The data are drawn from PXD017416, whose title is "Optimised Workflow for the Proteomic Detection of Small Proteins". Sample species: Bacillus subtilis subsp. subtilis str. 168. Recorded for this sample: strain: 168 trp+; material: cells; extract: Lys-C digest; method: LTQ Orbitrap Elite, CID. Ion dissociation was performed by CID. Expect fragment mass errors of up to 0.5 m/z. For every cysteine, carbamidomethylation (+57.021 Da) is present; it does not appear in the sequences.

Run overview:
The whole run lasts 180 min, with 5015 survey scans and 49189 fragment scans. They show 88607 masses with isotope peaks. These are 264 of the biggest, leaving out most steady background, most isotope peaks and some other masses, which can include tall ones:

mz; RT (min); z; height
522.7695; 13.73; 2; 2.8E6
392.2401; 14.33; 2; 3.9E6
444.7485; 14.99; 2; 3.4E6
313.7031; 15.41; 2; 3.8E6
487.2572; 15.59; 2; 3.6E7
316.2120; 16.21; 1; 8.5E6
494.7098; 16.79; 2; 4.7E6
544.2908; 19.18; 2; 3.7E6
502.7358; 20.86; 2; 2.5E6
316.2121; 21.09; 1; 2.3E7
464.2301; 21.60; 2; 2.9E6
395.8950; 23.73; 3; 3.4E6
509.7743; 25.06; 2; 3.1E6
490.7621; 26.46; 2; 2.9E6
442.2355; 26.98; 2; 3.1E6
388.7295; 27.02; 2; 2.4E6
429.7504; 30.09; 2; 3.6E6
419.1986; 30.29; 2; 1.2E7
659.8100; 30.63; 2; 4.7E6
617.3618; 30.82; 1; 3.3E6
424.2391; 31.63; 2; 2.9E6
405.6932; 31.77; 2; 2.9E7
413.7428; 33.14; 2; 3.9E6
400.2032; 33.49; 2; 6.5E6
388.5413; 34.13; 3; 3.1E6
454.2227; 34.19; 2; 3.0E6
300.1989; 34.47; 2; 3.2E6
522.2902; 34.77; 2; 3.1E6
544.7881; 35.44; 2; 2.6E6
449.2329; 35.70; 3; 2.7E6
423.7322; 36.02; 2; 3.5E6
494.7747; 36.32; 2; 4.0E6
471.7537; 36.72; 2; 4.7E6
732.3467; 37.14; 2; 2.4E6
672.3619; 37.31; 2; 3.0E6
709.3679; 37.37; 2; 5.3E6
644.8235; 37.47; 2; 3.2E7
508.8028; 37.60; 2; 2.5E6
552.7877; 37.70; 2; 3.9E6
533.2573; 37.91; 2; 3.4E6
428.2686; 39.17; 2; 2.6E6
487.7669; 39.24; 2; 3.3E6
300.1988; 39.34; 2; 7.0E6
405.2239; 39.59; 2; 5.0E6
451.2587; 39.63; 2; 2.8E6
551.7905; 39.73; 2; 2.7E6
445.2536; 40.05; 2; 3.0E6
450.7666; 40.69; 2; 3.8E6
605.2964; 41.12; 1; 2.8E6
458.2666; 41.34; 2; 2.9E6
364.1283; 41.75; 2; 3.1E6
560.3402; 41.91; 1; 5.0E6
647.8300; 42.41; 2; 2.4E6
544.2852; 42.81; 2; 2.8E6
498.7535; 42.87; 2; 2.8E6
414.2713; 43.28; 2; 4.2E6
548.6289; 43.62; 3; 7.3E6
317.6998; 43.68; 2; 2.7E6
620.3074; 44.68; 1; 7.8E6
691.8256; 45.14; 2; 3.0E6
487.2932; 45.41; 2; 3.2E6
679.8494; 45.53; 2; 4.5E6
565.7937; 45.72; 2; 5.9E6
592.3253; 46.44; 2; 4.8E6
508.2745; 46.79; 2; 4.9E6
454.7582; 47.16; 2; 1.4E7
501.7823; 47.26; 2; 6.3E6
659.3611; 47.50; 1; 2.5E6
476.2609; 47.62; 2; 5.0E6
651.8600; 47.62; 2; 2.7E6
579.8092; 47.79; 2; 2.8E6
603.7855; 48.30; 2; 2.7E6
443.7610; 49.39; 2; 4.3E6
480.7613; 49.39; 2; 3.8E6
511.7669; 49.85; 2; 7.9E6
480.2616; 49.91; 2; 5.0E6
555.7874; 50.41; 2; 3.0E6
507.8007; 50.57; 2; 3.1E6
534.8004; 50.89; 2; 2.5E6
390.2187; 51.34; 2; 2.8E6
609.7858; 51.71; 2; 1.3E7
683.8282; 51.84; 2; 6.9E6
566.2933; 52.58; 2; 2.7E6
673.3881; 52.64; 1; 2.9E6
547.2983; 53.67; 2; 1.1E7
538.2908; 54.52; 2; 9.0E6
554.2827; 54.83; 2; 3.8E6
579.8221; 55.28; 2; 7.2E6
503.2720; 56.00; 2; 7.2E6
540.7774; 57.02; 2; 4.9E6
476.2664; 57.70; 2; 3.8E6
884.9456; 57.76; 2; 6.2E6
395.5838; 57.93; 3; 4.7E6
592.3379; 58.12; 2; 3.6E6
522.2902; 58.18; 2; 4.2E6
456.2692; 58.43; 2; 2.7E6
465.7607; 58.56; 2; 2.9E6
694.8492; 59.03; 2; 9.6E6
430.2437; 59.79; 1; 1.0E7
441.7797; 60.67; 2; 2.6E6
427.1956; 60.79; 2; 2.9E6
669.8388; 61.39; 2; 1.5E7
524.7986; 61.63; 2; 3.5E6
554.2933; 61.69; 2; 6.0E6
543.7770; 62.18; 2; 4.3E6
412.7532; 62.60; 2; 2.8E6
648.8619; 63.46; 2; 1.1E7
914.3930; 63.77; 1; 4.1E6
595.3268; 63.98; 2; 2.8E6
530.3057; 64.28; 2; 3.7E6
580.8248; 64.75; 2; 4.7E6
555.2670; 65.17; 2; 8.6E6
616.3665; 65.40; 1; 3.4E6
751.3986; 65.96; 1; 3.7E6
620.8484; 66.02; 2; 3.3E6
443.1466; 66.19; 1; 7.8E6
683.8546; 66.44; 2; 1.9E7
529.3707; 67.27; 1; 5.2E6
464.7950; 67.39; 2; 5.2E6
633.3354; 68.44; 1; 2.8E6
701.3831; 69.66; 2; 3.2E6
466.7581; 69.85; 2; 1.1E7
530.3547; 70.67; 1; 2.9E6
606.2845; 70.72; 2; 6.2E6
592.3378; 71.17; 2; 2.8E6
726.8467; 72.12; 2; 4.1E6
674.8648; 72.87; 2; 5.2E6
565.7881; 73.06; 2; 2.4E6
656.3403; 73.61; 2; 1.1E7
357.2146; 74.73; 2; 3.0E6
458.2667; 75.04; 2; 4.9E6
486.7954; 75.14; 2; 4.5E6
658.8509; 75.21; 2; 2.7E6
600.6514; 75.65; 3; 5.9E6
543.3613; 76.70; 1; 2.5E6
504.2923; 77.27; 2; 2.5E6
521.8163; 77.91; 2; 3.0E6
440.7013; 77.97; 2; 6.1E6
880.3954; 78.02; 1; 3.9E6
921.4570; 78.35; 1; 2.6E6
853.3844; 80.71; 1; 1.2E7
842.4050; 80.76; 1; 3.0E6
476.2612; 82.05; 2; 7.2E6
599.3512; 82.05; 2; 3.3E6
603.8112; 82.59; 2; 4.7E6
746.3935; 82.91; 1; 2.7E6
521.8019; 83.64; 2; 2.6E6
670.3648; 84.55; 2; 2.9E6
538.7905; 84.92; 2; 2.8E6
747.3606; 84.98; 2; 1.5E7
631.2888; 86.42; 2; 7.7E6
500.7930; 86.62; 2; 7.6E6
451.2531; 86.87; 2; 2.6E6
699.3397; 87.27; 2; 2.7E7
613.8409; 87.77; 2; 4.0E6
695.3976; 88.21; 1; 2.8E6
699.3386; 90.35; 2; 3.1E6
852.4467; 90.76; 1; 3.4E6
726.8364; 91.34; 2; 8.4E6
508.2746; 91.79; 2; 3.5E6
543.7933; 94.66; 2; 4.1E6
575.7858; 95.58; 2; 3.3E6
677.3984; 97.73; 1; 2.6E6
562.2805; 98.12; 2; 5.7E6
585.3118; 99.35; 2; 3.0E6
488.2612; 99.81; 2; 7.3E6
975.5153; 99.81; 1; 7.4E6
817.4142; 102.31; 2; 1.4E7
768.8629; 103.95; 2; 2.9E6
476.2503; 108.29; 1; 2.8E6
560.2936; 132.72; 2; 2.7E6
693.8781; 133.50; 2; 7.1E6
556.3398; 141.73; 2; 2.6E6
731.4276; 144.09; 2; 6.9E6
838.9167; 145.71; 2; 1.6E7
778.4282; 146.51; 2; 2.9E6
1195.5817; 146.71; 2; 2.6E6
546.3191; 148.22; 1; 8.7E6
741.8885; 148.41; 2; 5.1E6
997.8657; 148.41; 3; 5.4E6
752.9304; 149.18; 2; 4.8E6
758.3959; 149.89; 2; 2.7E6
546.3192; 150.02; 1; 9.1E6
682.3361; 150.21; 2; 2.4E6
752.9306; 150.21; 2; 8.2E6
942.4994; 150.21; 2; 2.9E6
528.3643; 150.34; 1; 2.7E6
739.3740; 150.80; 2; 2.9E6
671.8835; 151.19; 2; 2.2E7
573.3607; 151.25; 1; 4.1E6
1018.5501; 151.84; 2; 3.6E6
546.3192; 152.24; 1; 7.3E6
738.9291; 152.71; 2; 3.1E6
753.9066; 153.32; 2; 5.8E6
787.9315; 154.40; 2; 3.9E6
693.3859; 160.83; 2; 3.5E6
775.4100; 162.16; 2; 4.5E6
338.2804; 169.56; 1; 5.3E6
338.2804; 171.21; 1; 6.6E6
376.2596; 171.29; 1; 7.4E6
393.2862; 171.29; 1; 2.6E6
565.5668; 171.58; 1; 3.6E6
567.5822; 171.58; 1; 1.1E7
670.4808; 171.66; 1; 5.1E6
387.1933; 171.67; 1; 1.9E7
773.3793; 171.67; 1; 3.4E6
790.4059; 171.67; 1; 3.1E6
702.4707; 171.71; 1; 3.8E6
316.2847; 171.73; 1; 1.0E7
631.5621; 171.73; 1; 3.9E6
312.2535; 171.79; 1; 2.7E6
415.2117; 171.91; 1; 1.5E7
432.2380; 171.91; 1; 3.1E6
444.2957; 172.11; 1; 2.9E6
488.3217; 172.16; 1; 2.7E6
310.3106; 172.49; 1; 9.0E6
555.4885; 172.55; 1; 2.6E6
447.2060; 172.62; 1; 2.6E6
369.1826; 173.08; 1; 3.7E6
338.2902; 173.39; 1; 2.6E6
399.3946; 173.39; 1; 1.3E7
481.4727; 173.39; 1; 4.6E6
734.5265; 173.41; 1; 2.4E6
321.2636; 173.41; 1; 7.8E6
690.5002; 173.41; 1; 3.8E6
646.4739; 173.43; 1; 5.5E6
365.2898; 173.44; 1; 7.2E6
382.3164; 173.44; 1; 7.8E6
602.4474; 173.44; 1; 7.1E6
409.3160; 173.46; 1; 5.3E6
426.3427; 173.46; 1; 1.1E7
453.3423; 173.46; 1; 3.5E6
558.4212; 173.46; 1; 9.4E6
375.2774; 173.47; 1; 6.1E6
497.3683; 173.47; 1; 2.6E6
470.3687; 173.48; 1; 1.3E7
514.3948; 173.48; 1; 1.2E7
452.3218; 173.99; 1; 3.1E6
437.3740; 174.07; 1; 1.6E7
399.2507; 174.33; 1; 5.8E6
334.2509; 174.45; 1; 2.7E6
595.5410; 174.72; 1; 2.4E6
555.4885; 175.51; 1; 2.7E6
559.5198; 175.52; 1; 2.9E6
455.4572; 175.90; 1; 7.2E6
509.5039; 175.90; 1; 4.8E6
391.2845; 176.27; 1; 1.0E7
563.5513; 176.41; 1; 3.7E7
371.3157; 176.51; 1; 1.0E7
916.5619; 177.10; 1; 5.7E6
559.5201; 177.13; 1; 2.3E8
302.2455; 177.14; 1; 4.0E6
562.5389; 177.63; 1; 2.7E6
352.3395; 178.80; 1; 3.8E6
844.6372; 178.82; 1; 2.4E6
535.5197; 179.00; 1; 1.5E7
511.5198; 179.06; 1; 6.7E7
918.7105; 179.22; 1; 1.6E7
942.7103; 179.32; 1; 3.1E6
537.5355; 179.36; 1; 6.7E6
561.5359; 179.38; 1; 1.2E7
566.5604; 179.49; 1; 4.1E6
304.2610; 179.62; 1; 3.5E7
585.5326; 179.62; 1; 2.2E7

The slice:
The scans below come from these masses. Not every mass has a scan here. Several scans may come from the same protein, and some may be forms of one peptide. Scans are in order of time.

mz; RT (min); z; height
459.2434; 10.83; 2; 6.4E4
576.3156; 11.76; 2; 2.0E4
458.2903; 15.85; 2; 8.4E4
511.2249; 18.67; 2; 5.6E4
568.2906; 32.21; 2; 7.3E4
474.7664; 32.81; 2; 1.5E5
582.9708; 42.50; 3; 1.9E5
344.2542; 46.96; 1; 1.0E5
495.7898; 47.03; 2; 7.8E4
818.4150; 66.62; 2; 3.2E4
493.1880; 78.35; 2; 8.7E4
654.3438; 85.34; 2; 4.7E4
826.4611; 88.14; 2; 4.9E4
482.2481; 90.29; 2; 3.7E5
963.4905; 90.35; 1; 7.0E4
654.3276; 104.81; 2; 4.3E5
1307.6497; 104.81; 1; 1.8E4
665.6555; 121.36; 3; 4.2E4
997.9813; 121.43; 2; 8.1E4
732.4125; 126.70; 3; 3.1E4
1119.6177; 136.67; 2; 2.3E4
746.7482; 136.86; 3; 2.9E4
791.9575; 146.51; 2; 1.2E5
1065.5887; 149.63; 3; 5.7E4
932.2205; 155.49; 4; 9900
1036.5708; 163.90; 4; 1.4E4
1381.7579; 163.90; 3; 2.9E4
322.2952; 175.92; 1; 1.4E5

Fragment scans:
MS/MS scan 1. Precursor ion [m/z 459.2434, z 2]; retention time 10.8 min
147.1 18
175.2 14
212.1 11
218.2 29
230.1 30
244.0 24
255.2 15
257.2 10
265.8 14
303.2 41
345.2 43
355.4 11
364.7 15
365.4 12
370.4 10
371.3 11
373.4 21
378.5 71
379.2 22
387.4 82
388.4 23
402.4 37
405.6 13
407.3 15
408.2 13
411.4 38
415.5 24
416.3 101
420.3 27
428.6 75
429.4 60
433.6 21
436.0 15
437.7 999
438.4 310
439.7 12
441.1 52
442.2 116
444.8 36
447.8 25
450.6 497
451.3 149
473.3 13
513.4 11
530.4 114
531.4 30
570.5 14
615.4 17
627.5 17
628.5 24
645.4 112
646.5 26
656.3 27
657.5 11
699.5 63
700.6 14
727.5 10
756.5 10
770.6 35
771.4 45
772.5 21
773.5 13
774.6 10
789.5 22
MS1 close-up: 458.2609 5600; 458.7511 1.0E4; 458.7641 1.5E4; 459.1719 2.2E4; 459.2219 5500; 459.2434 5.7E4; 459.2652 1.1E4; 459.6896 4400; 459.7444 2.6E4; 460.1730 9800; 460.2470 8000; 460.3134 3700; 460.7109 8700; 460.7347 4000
Proposed sequence: (carb)-TQDQVRK, probability 90%
Source protein: ATP-dependent Clp protease ATP-binding subunit ClpX (clpX, P50866)
Fragment ions:
303.2 → y2
387.4 → y6++
402.4 → y3
450.6 → precursor-H2O++
530.4 → y4
531.4 → y4 iso1
645.4 → y5
646.5 → y5 iso1
771.4 → b6
772.5 → b6 iso1

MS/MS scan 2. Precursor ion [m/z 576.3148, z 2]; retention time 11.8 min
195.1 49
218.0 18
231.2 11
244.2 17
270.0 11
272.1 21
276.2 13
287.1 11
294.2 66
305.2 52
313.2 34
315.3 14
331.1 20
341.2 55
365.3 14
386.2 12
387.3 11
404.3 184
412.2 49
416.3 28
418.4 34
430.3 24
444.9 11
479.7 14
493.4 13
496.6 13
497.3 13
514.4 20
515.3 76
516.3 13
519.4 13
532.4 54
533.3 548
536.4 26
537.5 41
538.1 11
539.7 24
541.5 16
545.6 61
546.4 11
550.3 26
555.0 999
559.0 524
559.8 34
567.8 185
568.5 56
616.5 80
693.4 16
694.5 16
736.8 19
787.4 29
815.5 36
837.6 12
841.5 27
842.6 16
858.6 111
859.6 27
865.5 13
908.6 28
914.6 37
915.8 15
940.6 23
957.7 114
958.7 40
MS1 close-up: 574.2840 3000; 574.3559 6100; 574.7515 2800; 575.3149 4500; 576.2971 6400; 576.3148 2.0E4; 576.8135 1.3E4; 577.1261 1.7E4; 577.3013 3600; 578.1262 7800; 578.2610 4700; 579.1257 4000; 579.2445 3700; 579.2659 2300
Proposed sequence: GHVAK(carb)AETAPK, probability 90%
Source protein: Large ribosomal subunit protein uL3 (rplC, P42920)
Fragment ions:
195.1 → b2
294.2 → b3
416.3 → y4
536.4 → b5
545.6 → y5
567.8 → precursor-H2O++
616.5 → y6
787.4 → y7
841.5 → y8-NH3
842.6 → y8-NH3 iso1
858.6 → y8
859.6 → y8 iso1
908.6 → b9
940.6 → y9-NH3
957.7 → y9
958.7 → y9 iso1

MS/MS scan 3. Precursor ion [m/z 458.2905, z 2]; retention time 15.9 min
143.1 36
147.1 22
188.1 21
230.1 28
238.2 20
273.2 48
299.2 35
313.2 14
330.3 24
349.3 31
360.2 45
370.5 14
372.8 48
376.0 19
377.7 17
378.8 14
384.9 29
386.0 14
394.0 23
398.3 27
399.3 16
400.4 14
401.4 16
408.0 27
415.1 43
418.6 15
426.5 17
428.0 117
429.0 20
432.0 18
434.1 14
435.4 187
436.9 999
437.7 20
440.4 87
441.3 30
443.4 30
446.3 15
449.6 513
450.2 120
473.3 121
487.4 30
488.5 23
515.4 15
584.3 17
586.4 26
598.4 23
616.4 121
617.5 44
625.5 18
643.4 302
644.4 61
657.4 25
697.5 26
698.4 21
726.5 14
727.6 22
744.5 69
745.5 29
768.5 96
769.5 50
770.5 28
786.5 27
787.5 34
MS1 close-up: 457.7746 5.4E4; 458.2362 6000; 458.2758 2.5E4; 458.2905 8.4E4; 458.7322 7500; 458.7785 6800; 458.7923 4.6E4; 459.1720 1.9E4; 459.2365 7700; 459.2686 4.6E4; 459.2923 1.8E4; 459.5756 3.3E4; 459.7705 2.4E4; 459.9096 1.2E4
Proposed sequence: (carb)-TKGILGRK, probability 80%; alternatively TK(carb)GILGRK, probability 10%
Source protein: Large ribosomal subunit protein uL3 (rplC, P42920)
Fragment ions (best match):
147.1 → y1
273.2 → b2
330.3 → b3
360.2 → y3
443.4 → b4
449.6 → precursor-H2O++
450.2 → precursor-NH3++
473.3 → y4
586.4 → y5
643.4 → y6
644.4 → y6 iso1
769.5 → b7
770.5 → b7 iso1

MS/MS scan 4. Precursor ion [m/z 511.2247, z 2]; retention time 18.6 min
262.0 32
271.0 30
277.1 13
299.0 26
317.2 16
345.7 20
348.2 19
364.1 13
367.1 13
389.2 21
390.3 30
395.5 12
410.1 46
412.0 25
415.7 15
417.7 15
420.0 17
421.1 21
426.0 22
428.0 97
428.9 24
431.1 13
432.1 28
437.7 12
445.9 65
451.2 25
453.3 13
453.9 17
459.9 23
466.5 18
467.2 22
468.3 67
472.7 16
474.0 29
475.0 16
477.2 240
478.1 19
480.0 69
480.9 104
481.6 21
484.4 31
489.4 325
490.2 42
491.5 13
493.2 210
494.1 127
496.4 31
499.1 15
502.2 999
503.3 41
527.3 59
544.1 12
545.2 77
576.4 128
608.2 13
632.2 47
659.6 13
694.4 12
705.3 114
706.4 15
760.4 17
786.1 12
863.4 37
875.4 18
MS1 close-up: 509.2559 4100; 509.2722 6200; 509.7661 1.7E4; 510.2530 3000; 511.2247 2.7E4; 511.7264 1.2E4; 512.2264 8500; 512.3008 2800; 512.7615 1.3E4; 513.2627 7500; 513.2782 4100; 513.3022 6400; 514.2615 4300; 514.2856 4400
Proposed sequence: (carb)-DGTEVSQDK, probability 85%; alternatively none of these, probability 15%
Source protein: ATP-dependent Clp protease ATP-binding subunit ClpX (clpX, P50866)
Fragment ions:
262.0 → y2
299.0 → b3-H2O
390.3 → y3
428.0 → b4-H2O
428.9 → b4-H2O iso1
477.2 → y4
478.1 → y4 iso1
502.2 → precursor-H2O++
527.3 → b5-H2O
545.2 → b5
576.4 → y5
632.2 → b6
705.3 → y6
706.4 → y6 iso1
863.4 → y8

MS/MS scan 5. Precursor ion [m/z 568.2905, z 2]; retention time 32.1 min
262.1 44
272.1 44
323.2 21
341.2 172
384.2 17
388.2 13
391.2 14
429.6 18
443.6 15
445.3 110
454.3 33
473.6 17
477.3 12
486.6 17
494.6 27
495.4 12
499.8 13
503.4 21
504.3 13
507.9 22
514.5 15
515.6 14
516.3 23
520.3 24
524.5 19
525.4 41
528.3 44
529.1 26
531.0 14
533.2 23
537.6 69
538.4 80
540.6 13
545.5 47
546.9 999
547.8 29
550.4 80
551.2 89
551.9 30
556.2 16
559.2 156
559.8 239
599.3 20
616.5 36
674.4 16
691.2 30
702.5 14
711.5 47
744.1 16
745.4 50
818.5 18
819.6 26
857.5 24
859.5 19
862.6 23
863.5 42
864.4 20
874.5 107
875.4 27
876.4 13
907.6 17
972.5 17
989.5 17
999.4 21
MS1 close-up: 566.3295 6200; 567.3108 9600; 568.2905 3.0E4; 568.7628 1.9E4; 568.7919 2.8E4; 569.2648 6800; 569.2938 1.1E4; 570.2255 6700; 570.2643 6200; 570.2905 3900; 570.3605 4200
Proposed sequence: FNEEK(carb)GQLK, probability 90%
Source protein: ATP-dependent Clp protease ATP-binding subunit ClpX (clpX, P50866)
Fragment ions:
262.1 → b2
445.3 → y4
520.3 → b4
559.2 → precursor-H2O++
599.3 → y5-NH3
616.5 → y5
691.2 → b5
745.4 → y6
857.5 → y7-NH3
874.5 → y7
875.4 → y7 iso1

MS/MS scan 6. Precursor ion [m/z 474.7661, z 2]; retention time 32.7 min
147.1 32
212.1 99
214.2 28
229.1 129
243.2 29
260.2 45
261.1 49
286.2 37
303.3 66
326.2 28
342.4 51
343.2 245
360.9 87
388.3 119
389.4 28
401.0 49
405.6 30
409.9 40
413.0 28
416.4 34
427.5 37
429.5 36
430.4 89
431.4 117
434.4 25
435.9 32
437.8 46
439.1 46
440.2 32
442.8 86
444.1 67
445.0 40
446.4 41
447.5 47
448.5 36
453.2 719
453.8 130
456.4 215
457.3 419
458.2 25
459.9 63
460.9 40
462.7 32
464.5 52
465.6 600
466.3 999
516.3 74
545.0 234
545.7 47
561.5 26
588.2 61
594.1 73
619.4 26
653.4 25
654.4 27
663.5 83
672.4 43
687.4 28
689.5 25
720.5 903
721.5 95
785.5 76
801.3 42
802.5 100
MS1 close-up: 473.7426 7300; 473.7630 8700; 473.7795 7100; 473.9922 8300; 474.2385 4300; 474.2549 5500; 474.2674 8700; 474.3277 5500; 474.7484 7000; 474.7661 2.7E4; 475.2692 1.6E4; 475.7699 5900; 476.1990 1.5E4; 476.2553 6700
Proposed sequence: (carb)-GKGFQGAIK, probability 45%; alternatively GK(carb)GFQGAIK, probability 40%; alternatively none of these, probability 15%
Source protein: Large ribosomal subunit protein uL3 (rplC, P42920)
Fragment ions (best match):
147.1 → y1
212.1 → b2-NH3
229.1 → b2
260.2 → y2
286.2 → b3
360.9 → y7++
388.3 → y4
389.4 → y4 iso1
465.6 → precursor-H2O++
516.3 → y5
663.5 → y6
672.4 → b7-NH3
720.5 → y7
721.5 → y7 iso1
785.5 → b8-NH3
802.5 → b8

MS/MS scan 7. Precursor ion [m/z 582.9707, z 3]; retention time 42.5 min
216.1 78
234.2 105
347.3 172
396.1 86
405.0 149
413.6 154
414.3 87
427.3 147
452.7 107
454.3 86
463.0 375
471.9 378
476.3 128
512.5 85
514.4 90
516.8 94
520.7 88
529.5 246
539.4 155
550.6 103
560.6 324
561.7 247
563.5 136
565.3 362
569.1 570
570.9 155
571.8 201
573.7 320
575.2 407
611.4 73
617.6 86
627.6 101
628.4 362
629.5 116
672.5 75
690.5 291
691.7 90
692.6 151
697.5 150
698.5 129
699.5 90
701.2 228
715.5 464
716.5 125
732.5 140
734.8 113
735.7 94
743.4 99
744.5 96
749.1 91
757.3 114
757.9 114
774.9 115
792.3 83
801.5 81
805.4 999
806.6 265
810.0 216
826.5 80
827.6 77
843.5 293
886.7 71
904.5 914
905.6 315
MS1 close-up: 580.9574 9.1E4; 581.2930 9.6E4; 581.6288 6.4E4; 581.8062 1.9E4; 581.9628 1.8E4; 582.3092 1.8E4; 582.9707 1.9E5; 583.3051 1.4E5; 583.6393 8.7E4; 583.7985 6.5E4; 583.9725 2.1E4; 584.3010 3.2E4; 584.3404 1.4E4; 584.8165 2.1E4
Proposed sequence: (carb)-RINSNSKVDDVELSK, probability 80%; alternatively none of these, probability 20%
Source protein: ATP-dependent Clp protease ATP-binding subunit ClpX (clpX, P50866), if the peptide is right
Fragment ions:
216.1 → y2-H2O
234.2 → y2
347.3 → y3
427.3 → b3
463.0 → b8-H2O++
471.9 → b8++
476.3 → y4
514.4 → b4
516.8 → y9++ or y14+++
529.5 → b9++
560.6 → y10++
611.4 → b5-NH3
617.6 → y11++
627.6 → b11-H2O++
628.4 → b5
629.5 → b5 iso1
672.5 → y6-H2O
690.5 → y6
715.5 → b6
716.5 → b6 iso1
805.4 → y7
806.6 → y7 iso1
826.5 → b7-NH3
843.5 → b7
904.5 → y8
905.6 → y8 iso1

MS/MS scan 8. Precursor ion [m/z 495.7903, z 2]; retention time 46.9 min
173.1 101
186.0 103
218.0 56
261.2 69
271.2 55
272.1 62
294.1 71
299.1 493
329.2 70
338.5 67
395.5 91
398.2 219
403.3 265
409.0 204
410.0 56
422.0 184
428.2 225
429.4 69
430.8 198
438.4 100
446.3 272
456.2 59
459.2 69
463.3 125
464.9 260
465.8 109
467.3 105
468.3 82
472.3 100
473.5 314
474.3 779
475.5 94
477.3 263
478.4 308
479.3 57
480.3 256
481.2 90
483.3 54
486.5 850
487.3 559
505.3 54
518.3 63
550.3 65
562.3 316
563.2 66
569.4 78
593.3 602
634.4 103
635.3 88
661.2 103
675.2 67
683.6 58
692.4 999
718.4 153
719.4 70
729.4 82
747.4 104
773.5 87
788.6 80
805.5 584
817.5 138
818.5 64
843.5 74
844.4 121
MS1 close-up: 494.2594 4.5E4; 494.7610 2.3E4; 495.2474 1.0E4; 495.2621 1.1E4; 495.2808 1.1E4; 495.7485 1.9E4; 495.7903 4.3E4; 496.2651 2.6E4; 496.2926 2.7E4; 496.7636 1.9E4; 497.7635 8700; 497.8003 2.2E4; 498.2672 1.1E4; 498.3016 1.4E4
Proposed sequence: NALVK(carb)QFK, probability 90%
Source protein: ATP-dependent Clp protease ATP-binding subunit ClpX (clpX, P50866)
Fragment ions:
186.0 → b2
271.2 → a3
294.1 → y2
299.1 → b3
398.2 → b4
403.3 → y6++
486.5 → precursor-H2O++
569.4 → b5
593.3 → y4
692.4 → y5
805.5 → y6
844.4 → b7

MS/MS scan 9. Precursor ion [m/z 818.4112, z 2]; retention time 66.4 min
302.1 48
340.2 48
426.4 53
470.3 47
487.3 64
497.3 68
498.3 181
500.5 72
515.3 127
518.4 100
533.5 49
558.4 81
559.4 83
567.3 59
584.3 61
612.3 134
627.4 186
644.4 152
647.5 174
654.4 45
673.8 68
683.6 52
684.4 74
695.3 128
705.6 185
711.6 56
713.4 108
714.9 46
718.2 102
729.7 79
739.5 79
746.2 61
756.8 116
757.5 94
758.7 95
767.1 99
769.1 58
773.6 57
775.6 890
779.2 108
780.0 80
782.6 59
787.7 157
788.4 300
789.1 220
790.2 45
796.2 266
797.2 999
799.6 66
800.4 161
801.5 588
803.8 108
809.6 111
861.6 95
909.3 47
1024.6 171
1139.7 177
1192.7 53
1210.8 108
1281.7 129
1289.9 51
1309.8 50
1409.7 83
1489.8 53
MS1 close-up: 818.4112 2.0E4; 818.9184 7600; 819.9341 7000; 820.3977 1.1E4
Proposed sequence: LIQAADYDVEK(carb)AEK, probability 90%
Source protein: ATP-dependent Clp protease ATP-binding subunit ClpX (clpX, P50866)
Fragment ions:
426.4 → b4
497.3 → b5
500.5 → y4-H2O
518.4 → y4
647.5 → y5
705.6 → y12++
757.5 → b7-H2O
775.6 → b7
809.6 → precursor-H2O++
861.6 → y7
1024.6 → y8
1139.7 → y9
1192.7 → y10-H2O
1210.8 → y10
1281.7 → y11
1289.9 → b11
1409.7 → y12
1489.8 → b13

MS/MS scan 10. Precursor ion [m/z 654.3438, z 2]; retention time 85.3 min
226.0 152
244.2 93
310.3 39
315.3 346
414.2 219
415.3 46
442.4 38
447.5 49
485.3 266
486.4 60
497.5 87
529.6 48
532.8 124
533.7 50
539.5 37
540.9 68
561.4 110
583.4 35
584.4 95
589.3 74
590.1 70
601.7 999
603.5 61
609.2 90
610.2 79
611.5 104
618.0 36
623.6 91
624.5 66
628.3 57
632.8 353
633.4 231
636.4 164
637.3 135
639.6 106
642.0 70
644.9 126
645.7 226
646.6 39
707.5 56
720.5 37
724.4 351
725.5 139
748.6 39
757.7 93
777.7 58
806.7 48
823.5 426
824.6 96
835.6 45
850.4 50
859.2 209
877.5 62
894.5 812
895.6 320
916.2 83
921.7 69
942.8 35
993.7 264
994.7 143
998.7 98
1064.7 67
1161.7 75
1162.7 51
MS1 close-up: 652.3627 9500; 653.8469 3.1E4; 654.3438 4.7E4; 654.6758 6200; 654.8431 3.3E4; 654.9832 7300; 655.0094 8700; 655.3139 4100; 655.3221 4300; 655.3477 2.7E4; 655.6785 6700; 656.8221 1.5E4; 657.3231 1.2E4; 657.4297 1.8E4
Proposed sequence: (carb)-SLAVAVYNHYK, probability 90%
Source protein: ATP-dependent Clp protease ATP-binding subunit ClpX (clpX, P50866)
Fragment ions:
226.0 → b2-H2O
244.2 → b2
310.3 → y2
315.3 → b3
414.2 → b4
415.3 → b4 iso1
485.3 → b5
486.4 → b5 iso1
497.5 → y8++
532.8 → y9++
561.4 → y4
584.4 → b6
589.3 → y10++
645.7 → precursor-H2O++
707.5 → y5-NH3
724.4 → y5
725.5 → y5 iso1
823.5 → y6
824.6 → y6 iso1
877.5 → y7-NH3
894.5 → y7
895.6 → y7 iso1
993.7 → y8
994.7 → y8 iso1
998.7 → b9
1064.7 → y9
1161.7 → b10
1162.7 → b10 iso1

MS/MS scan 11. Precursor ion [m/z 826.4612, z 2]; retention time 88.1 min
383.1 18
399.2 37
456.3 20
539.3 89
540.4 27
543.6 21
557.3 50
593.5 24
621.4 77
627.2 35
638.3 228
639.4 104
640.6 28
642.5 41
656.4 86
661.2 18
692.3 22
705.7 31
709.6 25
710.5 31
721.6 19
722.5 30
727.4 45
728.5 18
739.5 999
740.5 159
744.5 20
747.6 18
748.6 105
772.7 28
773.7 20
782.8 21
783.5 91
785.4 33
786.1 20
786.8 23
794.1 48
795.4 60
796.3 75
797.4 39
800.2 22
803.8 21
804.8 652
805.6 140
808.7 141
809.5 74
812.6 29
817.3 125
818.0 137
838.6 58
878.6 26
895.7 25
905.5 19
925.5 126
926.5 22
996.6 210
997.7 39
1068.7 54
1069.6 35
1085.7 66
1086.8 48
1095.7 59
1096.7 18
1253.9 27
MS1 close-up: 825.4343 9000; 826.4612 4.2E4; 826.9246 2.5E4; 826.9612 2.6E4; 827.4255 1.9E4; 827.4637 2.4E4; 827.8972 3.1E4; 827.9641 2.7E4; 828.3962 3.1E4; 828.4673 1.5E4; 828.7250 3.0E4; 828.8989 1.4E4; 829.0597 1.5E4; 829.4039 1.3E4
Proposed sequence: (carb)-ILEGTVASVPPQGGRK, probability 85%; alternatively none of these, probability 15%
Source protein: ATP-dependent Clp protease ATP-binding subunit ClpX (clpX, P50866)
Fragment ions:
399.2 → b3
456.3 → b4
539.3 → b5-H2O
540.4 → b5-H2O iso1
557.3 → b5
638.3 → b6-H2O
639.4 → b6-H2O iso1
642.5 → y6
656.4 → b6
709.6 → b7-H2O
722.5 → y7-NH3
727.4 → b7
728.5 → b7 iso1
739.5 → y7
740.5 → y7 iso1
748.6 → y15++
817.3 → precursor-H2O++
838.6 → y8
925.5 → y9
926.5 → y9 iso1
996.6 → y10
997.7 → y10 iso1
1095.7 → y11
1096.7 → y11 iso1
1253.9 → y13

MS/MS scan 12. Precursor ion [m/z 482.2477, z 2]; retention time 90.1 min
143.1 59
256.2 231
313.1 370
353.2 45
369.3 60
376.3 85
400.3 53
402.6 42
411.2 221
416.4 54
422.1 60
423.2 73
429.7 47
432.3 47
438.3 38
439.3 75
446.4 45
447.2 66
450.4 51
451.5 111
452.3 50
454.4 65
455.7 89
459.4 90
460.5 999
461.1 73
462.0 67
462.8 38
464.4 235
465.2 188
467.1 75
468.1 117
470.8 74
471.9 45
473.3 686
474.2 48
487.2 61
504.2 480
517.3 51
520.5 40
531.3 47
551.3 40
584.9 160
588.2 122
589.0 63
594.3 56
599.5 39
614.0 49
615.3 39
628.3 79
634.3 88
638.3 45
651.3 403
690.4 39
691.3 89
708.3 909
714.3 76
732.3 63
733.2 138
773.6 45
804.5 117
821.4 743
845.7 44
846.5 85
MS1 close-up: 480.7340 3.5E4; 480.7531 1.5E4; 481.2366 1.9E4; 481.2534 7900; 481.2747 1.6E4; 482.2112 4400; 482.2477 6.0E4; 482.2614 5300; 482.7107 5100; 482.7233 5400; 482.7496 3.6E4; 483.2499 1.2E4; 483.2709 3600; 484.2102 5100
Proposed sequence: (carb)-VIGFGADNK, probability 90%
Source protein: ATP-dependent Clp protease ATP-binding subunit ClpX (clpX, P50866)
Fragment ions:
143.1 → b1
256.2 → b2
313.1 → b3
376.3 → y3
411.2 → y8++
432.3 → a4
447.2 → y4
460.5 → b4
473.3 → precursor-H2O++
487.2 → y5-NH3
504.2 → y5
517.3 → b5
588.2 → b6
589.0 → b6 iso1
634.3 → y6-NH3
651.3 → y6
690.4 → y7-H2O
691.3 → y7-NH3
708.3 → y7
804.5 → y8-NH3
821.4 → y8

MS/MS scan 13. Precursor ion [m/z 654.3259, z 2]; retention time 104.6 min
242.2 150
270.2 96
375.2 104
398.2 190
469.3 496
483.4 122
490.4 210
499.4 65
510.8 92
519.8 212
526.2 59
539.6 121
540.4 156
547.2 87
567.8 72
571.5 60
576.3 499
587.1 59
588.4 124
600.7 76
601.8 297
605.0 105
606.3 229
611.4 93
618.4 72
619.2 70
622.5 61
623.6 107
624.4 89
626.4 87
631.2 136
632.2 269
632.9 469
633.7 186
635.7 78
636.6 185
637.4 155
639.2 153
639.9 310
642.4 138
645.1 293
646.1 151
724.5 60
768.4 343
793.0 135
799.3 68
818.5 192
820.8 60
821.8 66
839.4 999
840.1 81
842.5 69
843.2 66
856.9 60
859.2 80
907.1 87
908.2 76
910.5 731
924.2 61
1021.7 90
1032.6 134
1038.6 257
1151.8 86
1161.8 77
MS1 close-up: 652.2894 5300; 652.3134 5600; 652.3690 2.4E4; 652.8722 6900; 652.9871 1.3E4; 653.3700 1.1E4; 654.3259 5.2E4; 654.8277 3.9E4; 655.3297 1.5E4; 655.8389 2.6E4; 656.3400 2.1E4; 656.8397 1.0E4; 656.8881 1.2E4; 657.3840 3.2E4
Proposed sequence: (carb)-LIQAADYDVEK, probability 90%
Source protein: ATP-dependent Clp protease ATP-binding subunit ClpX (clpX, P50866)
Fragment ions:
242.2 → a2
270.2 → b2
375.2 → y3
398.2 → b3
469.3 → b4
490.4 → y4
519.8 → y9++
540.4 → b5
576.3 → y10++
768.4 → y6
818.5 → b7
839.4 → y7
910.5 → y8
1032.6 → b9
1038.6 → y9
1151.8 → y10
1161.8 → b10

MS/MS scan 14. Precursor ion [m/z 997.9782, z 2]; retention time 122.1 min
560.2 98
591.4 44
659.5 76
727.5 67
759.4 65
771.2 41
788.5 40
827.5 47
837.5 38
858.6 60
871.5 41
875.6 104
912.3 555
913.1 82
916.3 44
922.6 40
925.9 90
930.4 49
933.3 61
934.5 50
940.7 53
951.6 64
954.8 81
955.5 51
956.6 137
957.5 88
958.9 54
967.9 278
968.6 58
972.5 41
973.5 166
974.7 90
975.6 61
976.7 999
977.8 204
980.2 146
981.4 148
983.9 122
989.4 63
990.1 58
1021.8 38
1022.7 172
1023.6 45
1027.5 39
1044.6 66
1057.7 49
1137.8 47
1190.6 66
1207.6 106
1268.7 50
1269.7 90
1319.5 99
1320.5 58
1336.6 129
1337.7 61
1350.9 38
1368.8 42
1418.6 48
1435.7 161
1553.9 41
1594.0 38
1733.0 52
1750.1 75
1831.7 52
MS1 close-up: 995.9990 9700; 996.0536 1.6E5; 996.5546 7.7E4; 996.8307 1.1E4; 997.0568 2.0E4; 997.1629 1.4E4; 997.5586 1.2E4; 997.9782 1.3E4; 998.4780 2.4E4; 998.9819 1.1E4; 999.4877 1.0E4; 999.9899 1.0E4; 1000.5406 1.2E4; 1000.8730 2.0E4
Proposed sequence: (carb)-ELRGVEMDAYEVGQEVK, probability 85%; alternatively none of these, probability 15%
Source protein: Large ribosomal subunit protein uL3 (rplC, P42920)
Fragment ions:
560.2 → y5
659.5 → y6
727.5 → b6
788.5 → y7
858.6 → b7
875.6 → b15++
912.3 → y16++
951.6 → y8
955.5 → b8-H2O
956.6 → b8-NH3
957.5 → b8-NH3 iso1
973.5 → b8
974.7 → b8 iso1
1022.7 → y9
1023.6 → y9 iso1
1027.5 → b9-NH3
1044.6 → b9
1137.8 → y10
1190.6 → b10-NH3
1207.6 → b10
1268.7 → y11
1319.5 → b11-NH3
1320.5 → b11-NH3 iso1
1336.6 → b11
1337.7 → b11 iso1
1418.6 → b12-NH3
1435.7 → b12
1553.9 → y14

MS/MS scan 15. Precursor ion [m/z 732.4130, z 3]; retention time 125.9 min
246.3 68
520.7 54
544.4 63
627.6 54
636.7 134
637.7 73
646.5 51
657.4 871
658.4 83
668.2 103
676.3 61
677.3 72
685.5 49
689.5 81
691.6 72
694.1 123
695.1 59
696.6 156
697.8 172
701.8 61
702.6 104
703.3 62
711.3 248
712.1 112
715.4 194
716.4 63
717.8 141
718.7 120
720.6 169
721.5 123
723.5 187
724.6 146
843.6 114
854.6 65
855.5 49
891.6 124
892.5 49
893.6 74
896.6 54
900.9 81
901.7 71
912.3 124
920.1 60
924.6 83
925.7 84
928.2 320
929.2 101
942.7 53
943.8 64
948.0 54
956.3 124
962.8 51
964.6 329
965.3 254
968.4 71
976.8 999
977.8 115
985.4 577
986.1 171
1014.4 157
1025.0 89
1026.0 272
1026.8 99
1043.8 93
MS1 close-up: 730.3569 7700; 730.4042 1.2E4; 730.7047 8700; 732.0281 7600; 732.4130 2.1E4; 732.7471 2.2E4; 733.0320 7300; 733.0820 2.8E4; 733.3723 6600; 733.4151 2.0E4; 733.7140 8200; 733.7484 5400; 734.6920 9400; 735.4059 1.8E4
Proposed sequence: LLPGRMGGEQITVQNLEIVK, probability 99%
Source protein: Large ribosomal subunit protein uL3 (rplC, P42920)
Fragment ions:
246.3 → y2
627.6 → b12++
657.4 → y18+++
668.2 → b13-H2O++ or b6
715.4 → y6
716.4 → y6 iso1
843.6 → y7
854.6 → b16++
924.6 → y8-H2O
942.7 → y8
985.4 → y18++
1025.0 → b19++
1043.8 → y9

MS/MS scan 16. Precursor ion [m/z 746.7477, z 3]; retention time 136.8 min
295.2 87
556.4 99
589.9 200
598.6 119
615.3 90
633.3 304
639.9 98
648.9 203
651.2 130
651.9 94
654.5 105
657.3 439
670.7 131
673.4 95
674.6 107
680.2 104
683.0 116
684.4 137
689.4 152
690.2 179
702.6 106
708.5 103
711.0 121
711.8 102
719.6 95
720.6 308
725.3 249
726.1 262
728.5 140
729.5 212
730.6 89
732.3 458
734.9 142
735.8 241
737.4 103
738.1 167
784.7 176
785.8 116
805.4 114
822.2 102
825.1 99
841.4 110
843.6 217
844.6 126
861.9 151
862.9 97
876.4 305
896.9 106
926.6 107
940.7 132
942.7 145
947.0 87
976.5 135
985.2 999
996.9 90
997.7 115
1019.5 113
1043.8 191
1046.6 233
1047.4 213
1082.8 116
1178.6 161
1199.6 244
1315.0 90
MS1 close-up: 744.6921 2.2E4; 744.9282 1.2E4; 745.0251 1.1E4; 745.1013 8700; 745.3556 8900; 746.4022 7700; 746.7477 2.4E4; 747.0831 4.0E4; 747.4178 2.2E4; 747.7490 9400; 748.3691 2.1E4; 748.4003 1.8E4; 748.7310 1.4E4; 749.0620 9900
Compared with scan 15, the neutral mass is about 43.00 Da heavier. The peaks in common include that scan's y7, y8, y9, y18++ and y18+++. Shifted by that mass, divided by the ion's charge: scan 15's b12++ to 648.9, b16++ to 876.4, b19++ to 1046.6.
Proposed sequence: (carb)-LLPGRMGGEQITVQNLEIVK, probability 85%; alternatively none of these, probability 15%
Source protein: Large ribosomal subunit protein uL3 (rplC, P42920)
Fragment ions:
598.6 → b11++
648.9 → b12++
657.3 → y18+++
843.6 → y7
844.6 → y7 iso1
876.4 → b16++
940.7 → b17++
942.7 → y8
985.2 → y18++
1043.8 → y9
1046.6 → b19++
1082.8 → b10

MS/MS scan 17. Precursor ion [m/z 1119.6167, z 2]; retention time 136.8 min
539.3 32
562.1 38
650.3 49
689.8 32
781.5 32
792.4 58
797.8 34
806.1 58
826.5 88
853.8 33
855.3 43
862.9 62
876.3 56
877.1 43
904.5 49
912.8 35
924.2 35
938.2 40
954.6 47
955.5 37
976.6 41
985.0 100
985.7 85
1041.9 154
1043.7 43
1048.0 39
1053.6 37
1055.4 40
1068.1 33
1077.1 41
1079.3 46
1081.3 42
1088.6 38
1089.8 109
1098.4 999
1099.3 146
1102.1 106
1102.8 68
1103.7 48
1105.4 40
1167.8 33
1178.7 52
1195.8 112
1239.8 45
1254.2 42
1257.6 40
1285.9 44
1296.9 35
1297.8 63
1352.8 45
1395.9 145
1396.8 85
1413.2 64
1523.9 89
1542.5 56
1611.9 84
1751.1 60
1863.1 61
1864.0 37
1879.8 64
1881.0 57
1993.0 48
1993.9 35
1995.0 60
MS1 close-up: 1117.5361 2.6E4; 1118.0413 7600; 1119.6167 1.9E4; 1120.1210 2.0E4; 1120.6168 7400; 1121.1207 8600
Proposed sequence: (carb)-LLPGRMGGEQITVQNLEIVK, probability 85%; alternatively none of these, probability 15%
Source protein: Large ribosomal subunit protein uL3 (rplC, P42920)
Fragment ions:
826.5 → y7-NH3
954.6 → b9
955.5 → b9 iso1
985.0 → y18++
1041.9 → y19++
1043.7 → y9
1167.8 → a11
1178.7 → b11-NH3
1195.8 → b11
1296.9 → b12
1395.9 → b13
1396.8 → b13 iso1
1523.9 → b14
1751.1 → b16
1863.1 → b17-NH3
1864.0 → b17-NH3 iso1
1993.0 → b18
1993.9 → b18 iso1

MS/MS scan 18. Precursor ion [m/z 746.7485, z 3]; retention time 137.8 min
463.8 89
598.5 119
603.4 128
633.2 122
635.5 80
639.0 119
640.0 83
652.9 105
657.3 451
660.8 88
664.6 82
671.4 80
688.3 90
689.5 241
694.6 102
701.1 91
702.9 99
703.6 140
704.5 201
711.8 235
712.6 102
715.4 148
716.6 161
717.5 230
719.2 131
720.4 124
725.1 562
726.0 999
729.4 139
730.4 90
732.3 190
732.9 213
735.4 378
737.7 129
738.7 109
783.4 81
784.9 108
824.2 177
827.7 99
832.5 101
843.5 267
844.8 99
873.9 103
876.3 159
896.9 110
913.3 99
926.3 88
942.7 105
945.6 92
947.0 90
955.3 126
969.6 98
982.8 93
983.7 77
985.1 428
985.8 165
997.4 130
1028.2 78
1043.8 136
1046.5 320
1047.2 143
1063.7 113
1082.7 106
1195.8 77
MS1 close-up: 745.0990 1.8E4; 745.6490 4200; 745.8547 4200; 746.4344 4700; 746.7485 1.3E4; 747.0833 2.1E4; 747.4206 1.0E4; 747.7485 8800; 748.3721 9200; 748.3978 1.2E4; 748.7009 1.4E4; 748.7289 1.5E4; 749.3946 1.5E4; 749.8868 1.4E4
Same precursor as scan 16. Recurring here: scan 16's b11++, b16++, b19++, y7, y8, y9, y18++ and y18+++.
Proposed sequence: (carb)-LLPGRMGGEQITVQNLEIVK, probability 85%; alternatively none of these, probability 15%
Source protein: Large ribosomal subunit protein uL3 (rplC, P42920)
Fragment ions:
598.5 → b11++
657.3 → y18+++
715.4 → y6
843.5 → y7
876.3 → b16++
942.7 → y8
985.1 → y18++
997.4 → b18++
1043.8 → y9
1046.5 → b19++
1082.7 → b10
1195.8 → b11

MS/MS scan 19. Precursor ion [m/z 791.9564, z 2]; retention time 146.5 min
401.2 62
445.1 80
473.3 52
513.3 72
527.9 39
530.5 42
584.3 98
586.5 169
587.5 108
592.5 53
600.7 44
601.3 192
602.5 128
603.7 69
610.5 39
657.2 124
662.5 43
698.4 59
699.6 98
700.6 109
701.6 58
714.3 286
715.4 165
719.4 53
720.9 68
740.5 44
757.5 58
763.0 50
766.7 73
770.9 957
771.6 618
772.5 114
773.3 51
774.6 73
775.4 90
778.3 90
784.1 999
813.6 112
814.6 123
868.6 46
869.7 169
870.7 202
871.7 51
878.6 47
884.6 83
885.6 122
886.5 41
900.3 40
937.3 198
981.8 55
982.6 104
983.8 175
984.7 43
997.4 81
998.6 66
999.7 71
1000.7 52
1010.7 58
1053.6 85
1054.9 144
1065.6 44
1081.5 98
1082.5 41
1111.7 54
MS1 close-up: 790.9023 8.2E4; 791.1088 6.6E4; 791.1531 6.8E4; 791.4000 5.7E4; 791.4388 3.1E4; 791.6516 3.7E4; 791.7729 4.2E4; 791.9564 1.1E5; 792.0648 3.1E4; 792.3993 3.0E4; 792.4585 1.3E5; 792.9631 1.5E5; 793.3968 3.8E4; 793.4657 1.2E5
Proposed sequence: (carb)-LDEEALVAILTKPK, probability 85%; alternatively none of these, probability 15%
Source protein: ATP-dependent Clp protease ATP-binding subunit ClpX (clpX, P50866)
Fragment ions:
401.2 → b3
473.3 → y4
530.5 → b4
586.5 → y5
601.3 → b5
699.6 → y6
714.3 → b6
715.4 → b6 iso1
770.9 → y7
813.6 → b7
869.7 → y8
884.6 → b8
982.6 → y9
1053.6 → y10

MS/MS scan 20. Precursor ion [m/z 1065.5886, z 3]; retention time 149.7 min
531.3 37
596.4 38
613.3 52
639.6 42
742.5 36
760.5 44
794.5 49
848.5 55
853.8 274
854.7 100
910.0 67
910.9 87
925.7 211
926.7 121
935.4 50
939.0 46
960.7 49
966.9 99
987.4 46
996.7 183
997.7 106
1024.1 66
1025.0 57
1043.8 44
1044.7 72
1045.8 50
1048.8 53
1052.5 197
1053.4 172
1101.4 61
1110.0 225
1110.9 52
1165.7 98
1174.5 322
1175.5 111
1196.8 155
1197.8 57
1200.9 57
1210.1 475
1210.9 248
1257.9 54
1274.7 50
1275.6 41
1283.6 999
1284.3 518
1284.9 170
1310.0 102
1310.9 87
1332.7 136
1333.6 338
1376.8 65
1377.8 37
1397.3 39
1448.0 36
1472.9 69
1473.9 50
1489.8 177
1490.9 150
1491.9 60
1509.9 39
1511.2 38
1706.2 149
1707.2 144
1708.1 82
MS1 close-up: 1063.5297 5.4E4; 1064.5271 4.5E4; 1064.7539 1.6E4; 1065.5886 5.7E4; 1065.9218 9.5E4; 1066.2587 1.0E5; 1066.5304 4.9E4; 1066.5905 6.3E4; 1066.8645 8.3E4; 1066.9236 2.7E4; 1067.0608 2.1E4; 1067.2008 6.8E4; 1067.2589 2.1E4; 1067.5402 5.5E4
Proposed sequence: IGMTQVFAENGDLIPVTVIEAAPNVVLQKK, probability 99%
Source protein: Large ribosomal subunit protein uL3 (rplC, P42920)
Fragment ions:
531.3 → b5
613.3 → b6-NH3
760.5 → b7-NH3
848.5 → b8
853.8 → y16++
910.0 → y17++
925.7 → y8
926.7 → y8 iso1
966.9 → y18++
996.7 → y9
997.7 → y9 iso1
1043.8 → y20-H2O++
1052.5 → y20++
1110.0 → y21++
1174.5 → y22++
1196.8 → y11
1197.8 → y11 iso1
1200.9 → y23-H2O++
1210.1 → y23++
1283.6 → y24++
1310.0 → y12
1310.9 → y12 iso1
1332.7 → y25++
1376.8 → b13
1377.8 → b13 iso1
1489.8 → b14
1490.9 → b14 iso1
1509.9 → y14
1706.2 → y16
1707.2 → y16 iso1

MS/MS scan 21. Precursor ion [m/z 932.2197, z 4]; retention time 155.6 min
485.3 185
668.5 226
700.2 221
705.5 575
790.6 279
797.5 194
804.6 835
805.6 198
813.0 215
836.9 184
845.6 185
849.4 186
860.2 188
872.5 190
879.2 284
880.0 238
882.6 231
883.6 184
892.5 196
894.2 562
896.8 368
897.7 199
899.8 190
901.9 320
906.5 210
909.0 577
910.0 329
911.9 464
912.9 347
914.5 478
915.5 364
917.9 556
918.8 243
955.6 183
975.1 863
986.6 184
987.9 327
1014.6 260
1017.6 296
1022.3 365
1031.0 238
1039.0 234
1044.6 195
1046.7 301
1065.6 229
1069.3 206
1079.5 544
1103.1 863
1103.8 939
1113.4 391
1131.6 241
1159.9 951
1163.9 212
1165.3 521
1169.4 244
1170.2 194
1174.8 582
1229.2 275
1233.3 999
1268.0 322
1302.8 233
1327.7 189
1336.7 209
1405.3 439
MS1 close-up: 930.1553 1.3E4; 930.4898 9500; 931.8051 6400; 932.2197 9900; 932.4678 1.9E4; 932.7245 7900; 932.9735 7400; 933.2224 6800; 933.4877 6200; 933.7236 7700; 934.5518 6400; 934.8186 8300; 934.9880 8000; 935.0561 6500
Proposed sequence: unidentified

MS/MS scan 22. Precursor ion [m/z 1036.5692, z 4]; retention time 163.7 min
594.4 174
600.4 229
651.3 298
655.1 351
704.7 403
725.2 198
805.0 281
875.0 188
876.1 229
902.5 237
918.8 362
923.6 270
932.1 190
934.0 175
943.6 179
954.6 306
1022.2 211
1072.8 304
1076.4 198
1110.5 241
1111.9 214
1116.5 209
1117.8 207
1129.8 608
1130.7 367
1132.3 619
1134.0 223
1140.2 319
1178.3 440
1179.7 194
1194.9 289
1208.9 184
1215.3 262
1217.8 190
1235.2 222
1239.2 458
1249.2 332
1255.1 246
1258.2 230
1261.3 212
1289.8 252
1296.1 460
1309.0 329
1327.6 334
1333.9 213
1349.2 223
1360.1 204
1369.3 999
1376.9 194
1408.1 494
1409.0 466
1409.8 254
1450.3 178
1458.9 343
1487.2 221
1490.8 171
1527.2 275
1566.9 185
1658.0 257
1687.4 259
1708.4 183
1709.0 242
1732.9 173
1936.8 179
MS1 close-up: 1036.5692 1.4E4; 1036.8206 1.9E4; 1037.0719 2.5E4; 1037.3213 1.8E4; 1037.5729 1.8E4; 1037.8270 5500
Proposed sequence: TLLAQTLARILNVPFAIADATSLTEAGYVGEDVENILLK, probability 90%
Source protein: ATP-dependent Clp protease ATP-binding subunit ClpX (clpX, P50866)
Fragment ions:
655.1 → b12++
704.7 → b13++
725.2 → y13++
918.8 → b17++
932.1 → y17++
943.6 → y8
1072.8 → y9
1129.8 → y10
1130.7 → y10 iso1
1132.3 → b22-H2O++
1194.9 → b11
1249.2 → y35+++
1309.0 → b12
1360.1 → y26-H2O++
1376.9 → b27++
1408.1 → b13
1409.0 → b13 iso1
1487.2 → b14-H2O
1708.4 → b33++

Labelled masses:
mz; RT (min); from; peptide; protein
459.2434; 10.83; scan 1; (carb)-TQDQVRK; clpX
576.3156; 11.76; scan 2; GHVAK(carb)AETAPK; rplC
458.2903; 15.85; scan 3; (carb)-TKGILGRK (site uncertain); rplC
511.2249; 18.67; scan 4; (carb)-DGTEVSQDK; clpX
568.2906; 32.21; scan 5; FNEEK(carb)GQLK; clpX
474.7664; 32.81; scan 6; (carb)-GKGFQGAIK (site uncertain); rplC
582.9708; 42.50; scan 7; (carb)-RINSNSKVDDVELSK (uncertain); clpX, if the peptide is right
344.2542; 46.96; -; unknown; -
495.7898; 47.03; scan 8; NALVK(carb)QFK; clpX
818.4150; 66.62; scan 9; LIQAADYDVEK(carb)AEK; clpX
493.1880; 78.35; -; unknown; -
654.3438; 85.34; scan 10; (carb)-SLAVAVYNHYK; clpX
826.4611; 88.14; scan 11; (carb)-ILEGTVASVPPQGGRK; clpX
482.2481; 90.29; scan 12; (carb)-VIGFGADNK; clpX
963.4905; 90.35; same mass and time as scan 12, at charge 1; (carb)-VIGFGADNK; clpX
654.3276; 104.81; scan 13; (carb)-LIQAADYDVEK; clpX
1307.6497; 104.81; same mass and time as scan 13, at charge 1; (carb)-LIQAADYDVEK; clpX
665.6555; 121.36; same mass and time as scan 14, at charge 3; (carb)-ELRGVEMDAYEVGQEVK; rplC
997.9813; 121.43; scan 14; (carb)-ELRGVEMDAYEVGQEVK; rplC
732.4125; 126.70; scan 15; LLPGRMGGEQITVQNLEIVK; rplC
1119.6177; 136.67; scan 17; (carb)-LLPGRMGGEQITVQNLEIVK; rplC
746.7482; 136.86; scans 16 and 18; (carb)-LLPGRMGGEQITVQNLEIVK; rplC
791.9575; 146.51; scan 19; (carb)-LDEEALVAILTKPK; clpX
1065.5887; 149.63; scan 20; IGMTQVFAENGDLIPVTVIEAAPNVVLQKK; rplC
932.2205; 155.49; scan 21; unknown; -
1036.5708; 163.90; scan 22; TLLAQTLARILNVPFAIADATSLTEAGYVGEDVENILLK; clpX
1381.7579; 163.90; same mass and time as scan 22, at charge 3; TLLAQTLARILNVPFAIADATSLTEAGYVGEDVENILLK; clpX
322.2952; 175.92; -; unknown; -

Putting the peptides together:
- Scans 1, 4, 5, 8, 9, 10, 11, 12, 13, 19 and 22: 11 peptides of ATP-dependent Clp protease ATP-binding subunit ClpX (clpX, P50866). These scans cover residues 4-12, 19-25, 84-94, 123-175, 211-226, 263-271, 311-332 and 409-417 of its 420 residues. Scan 7 may belong here too.
- Scans 2, 3, 6, 14, 15, 16, 17, 18 and 20: 6 peptides of Large ribosomal subunit protein uL3 (rplC, P42920). These scans cover residues 2-39, 67-77, 82-98, 116-124 and 159-178 of its 209 residues.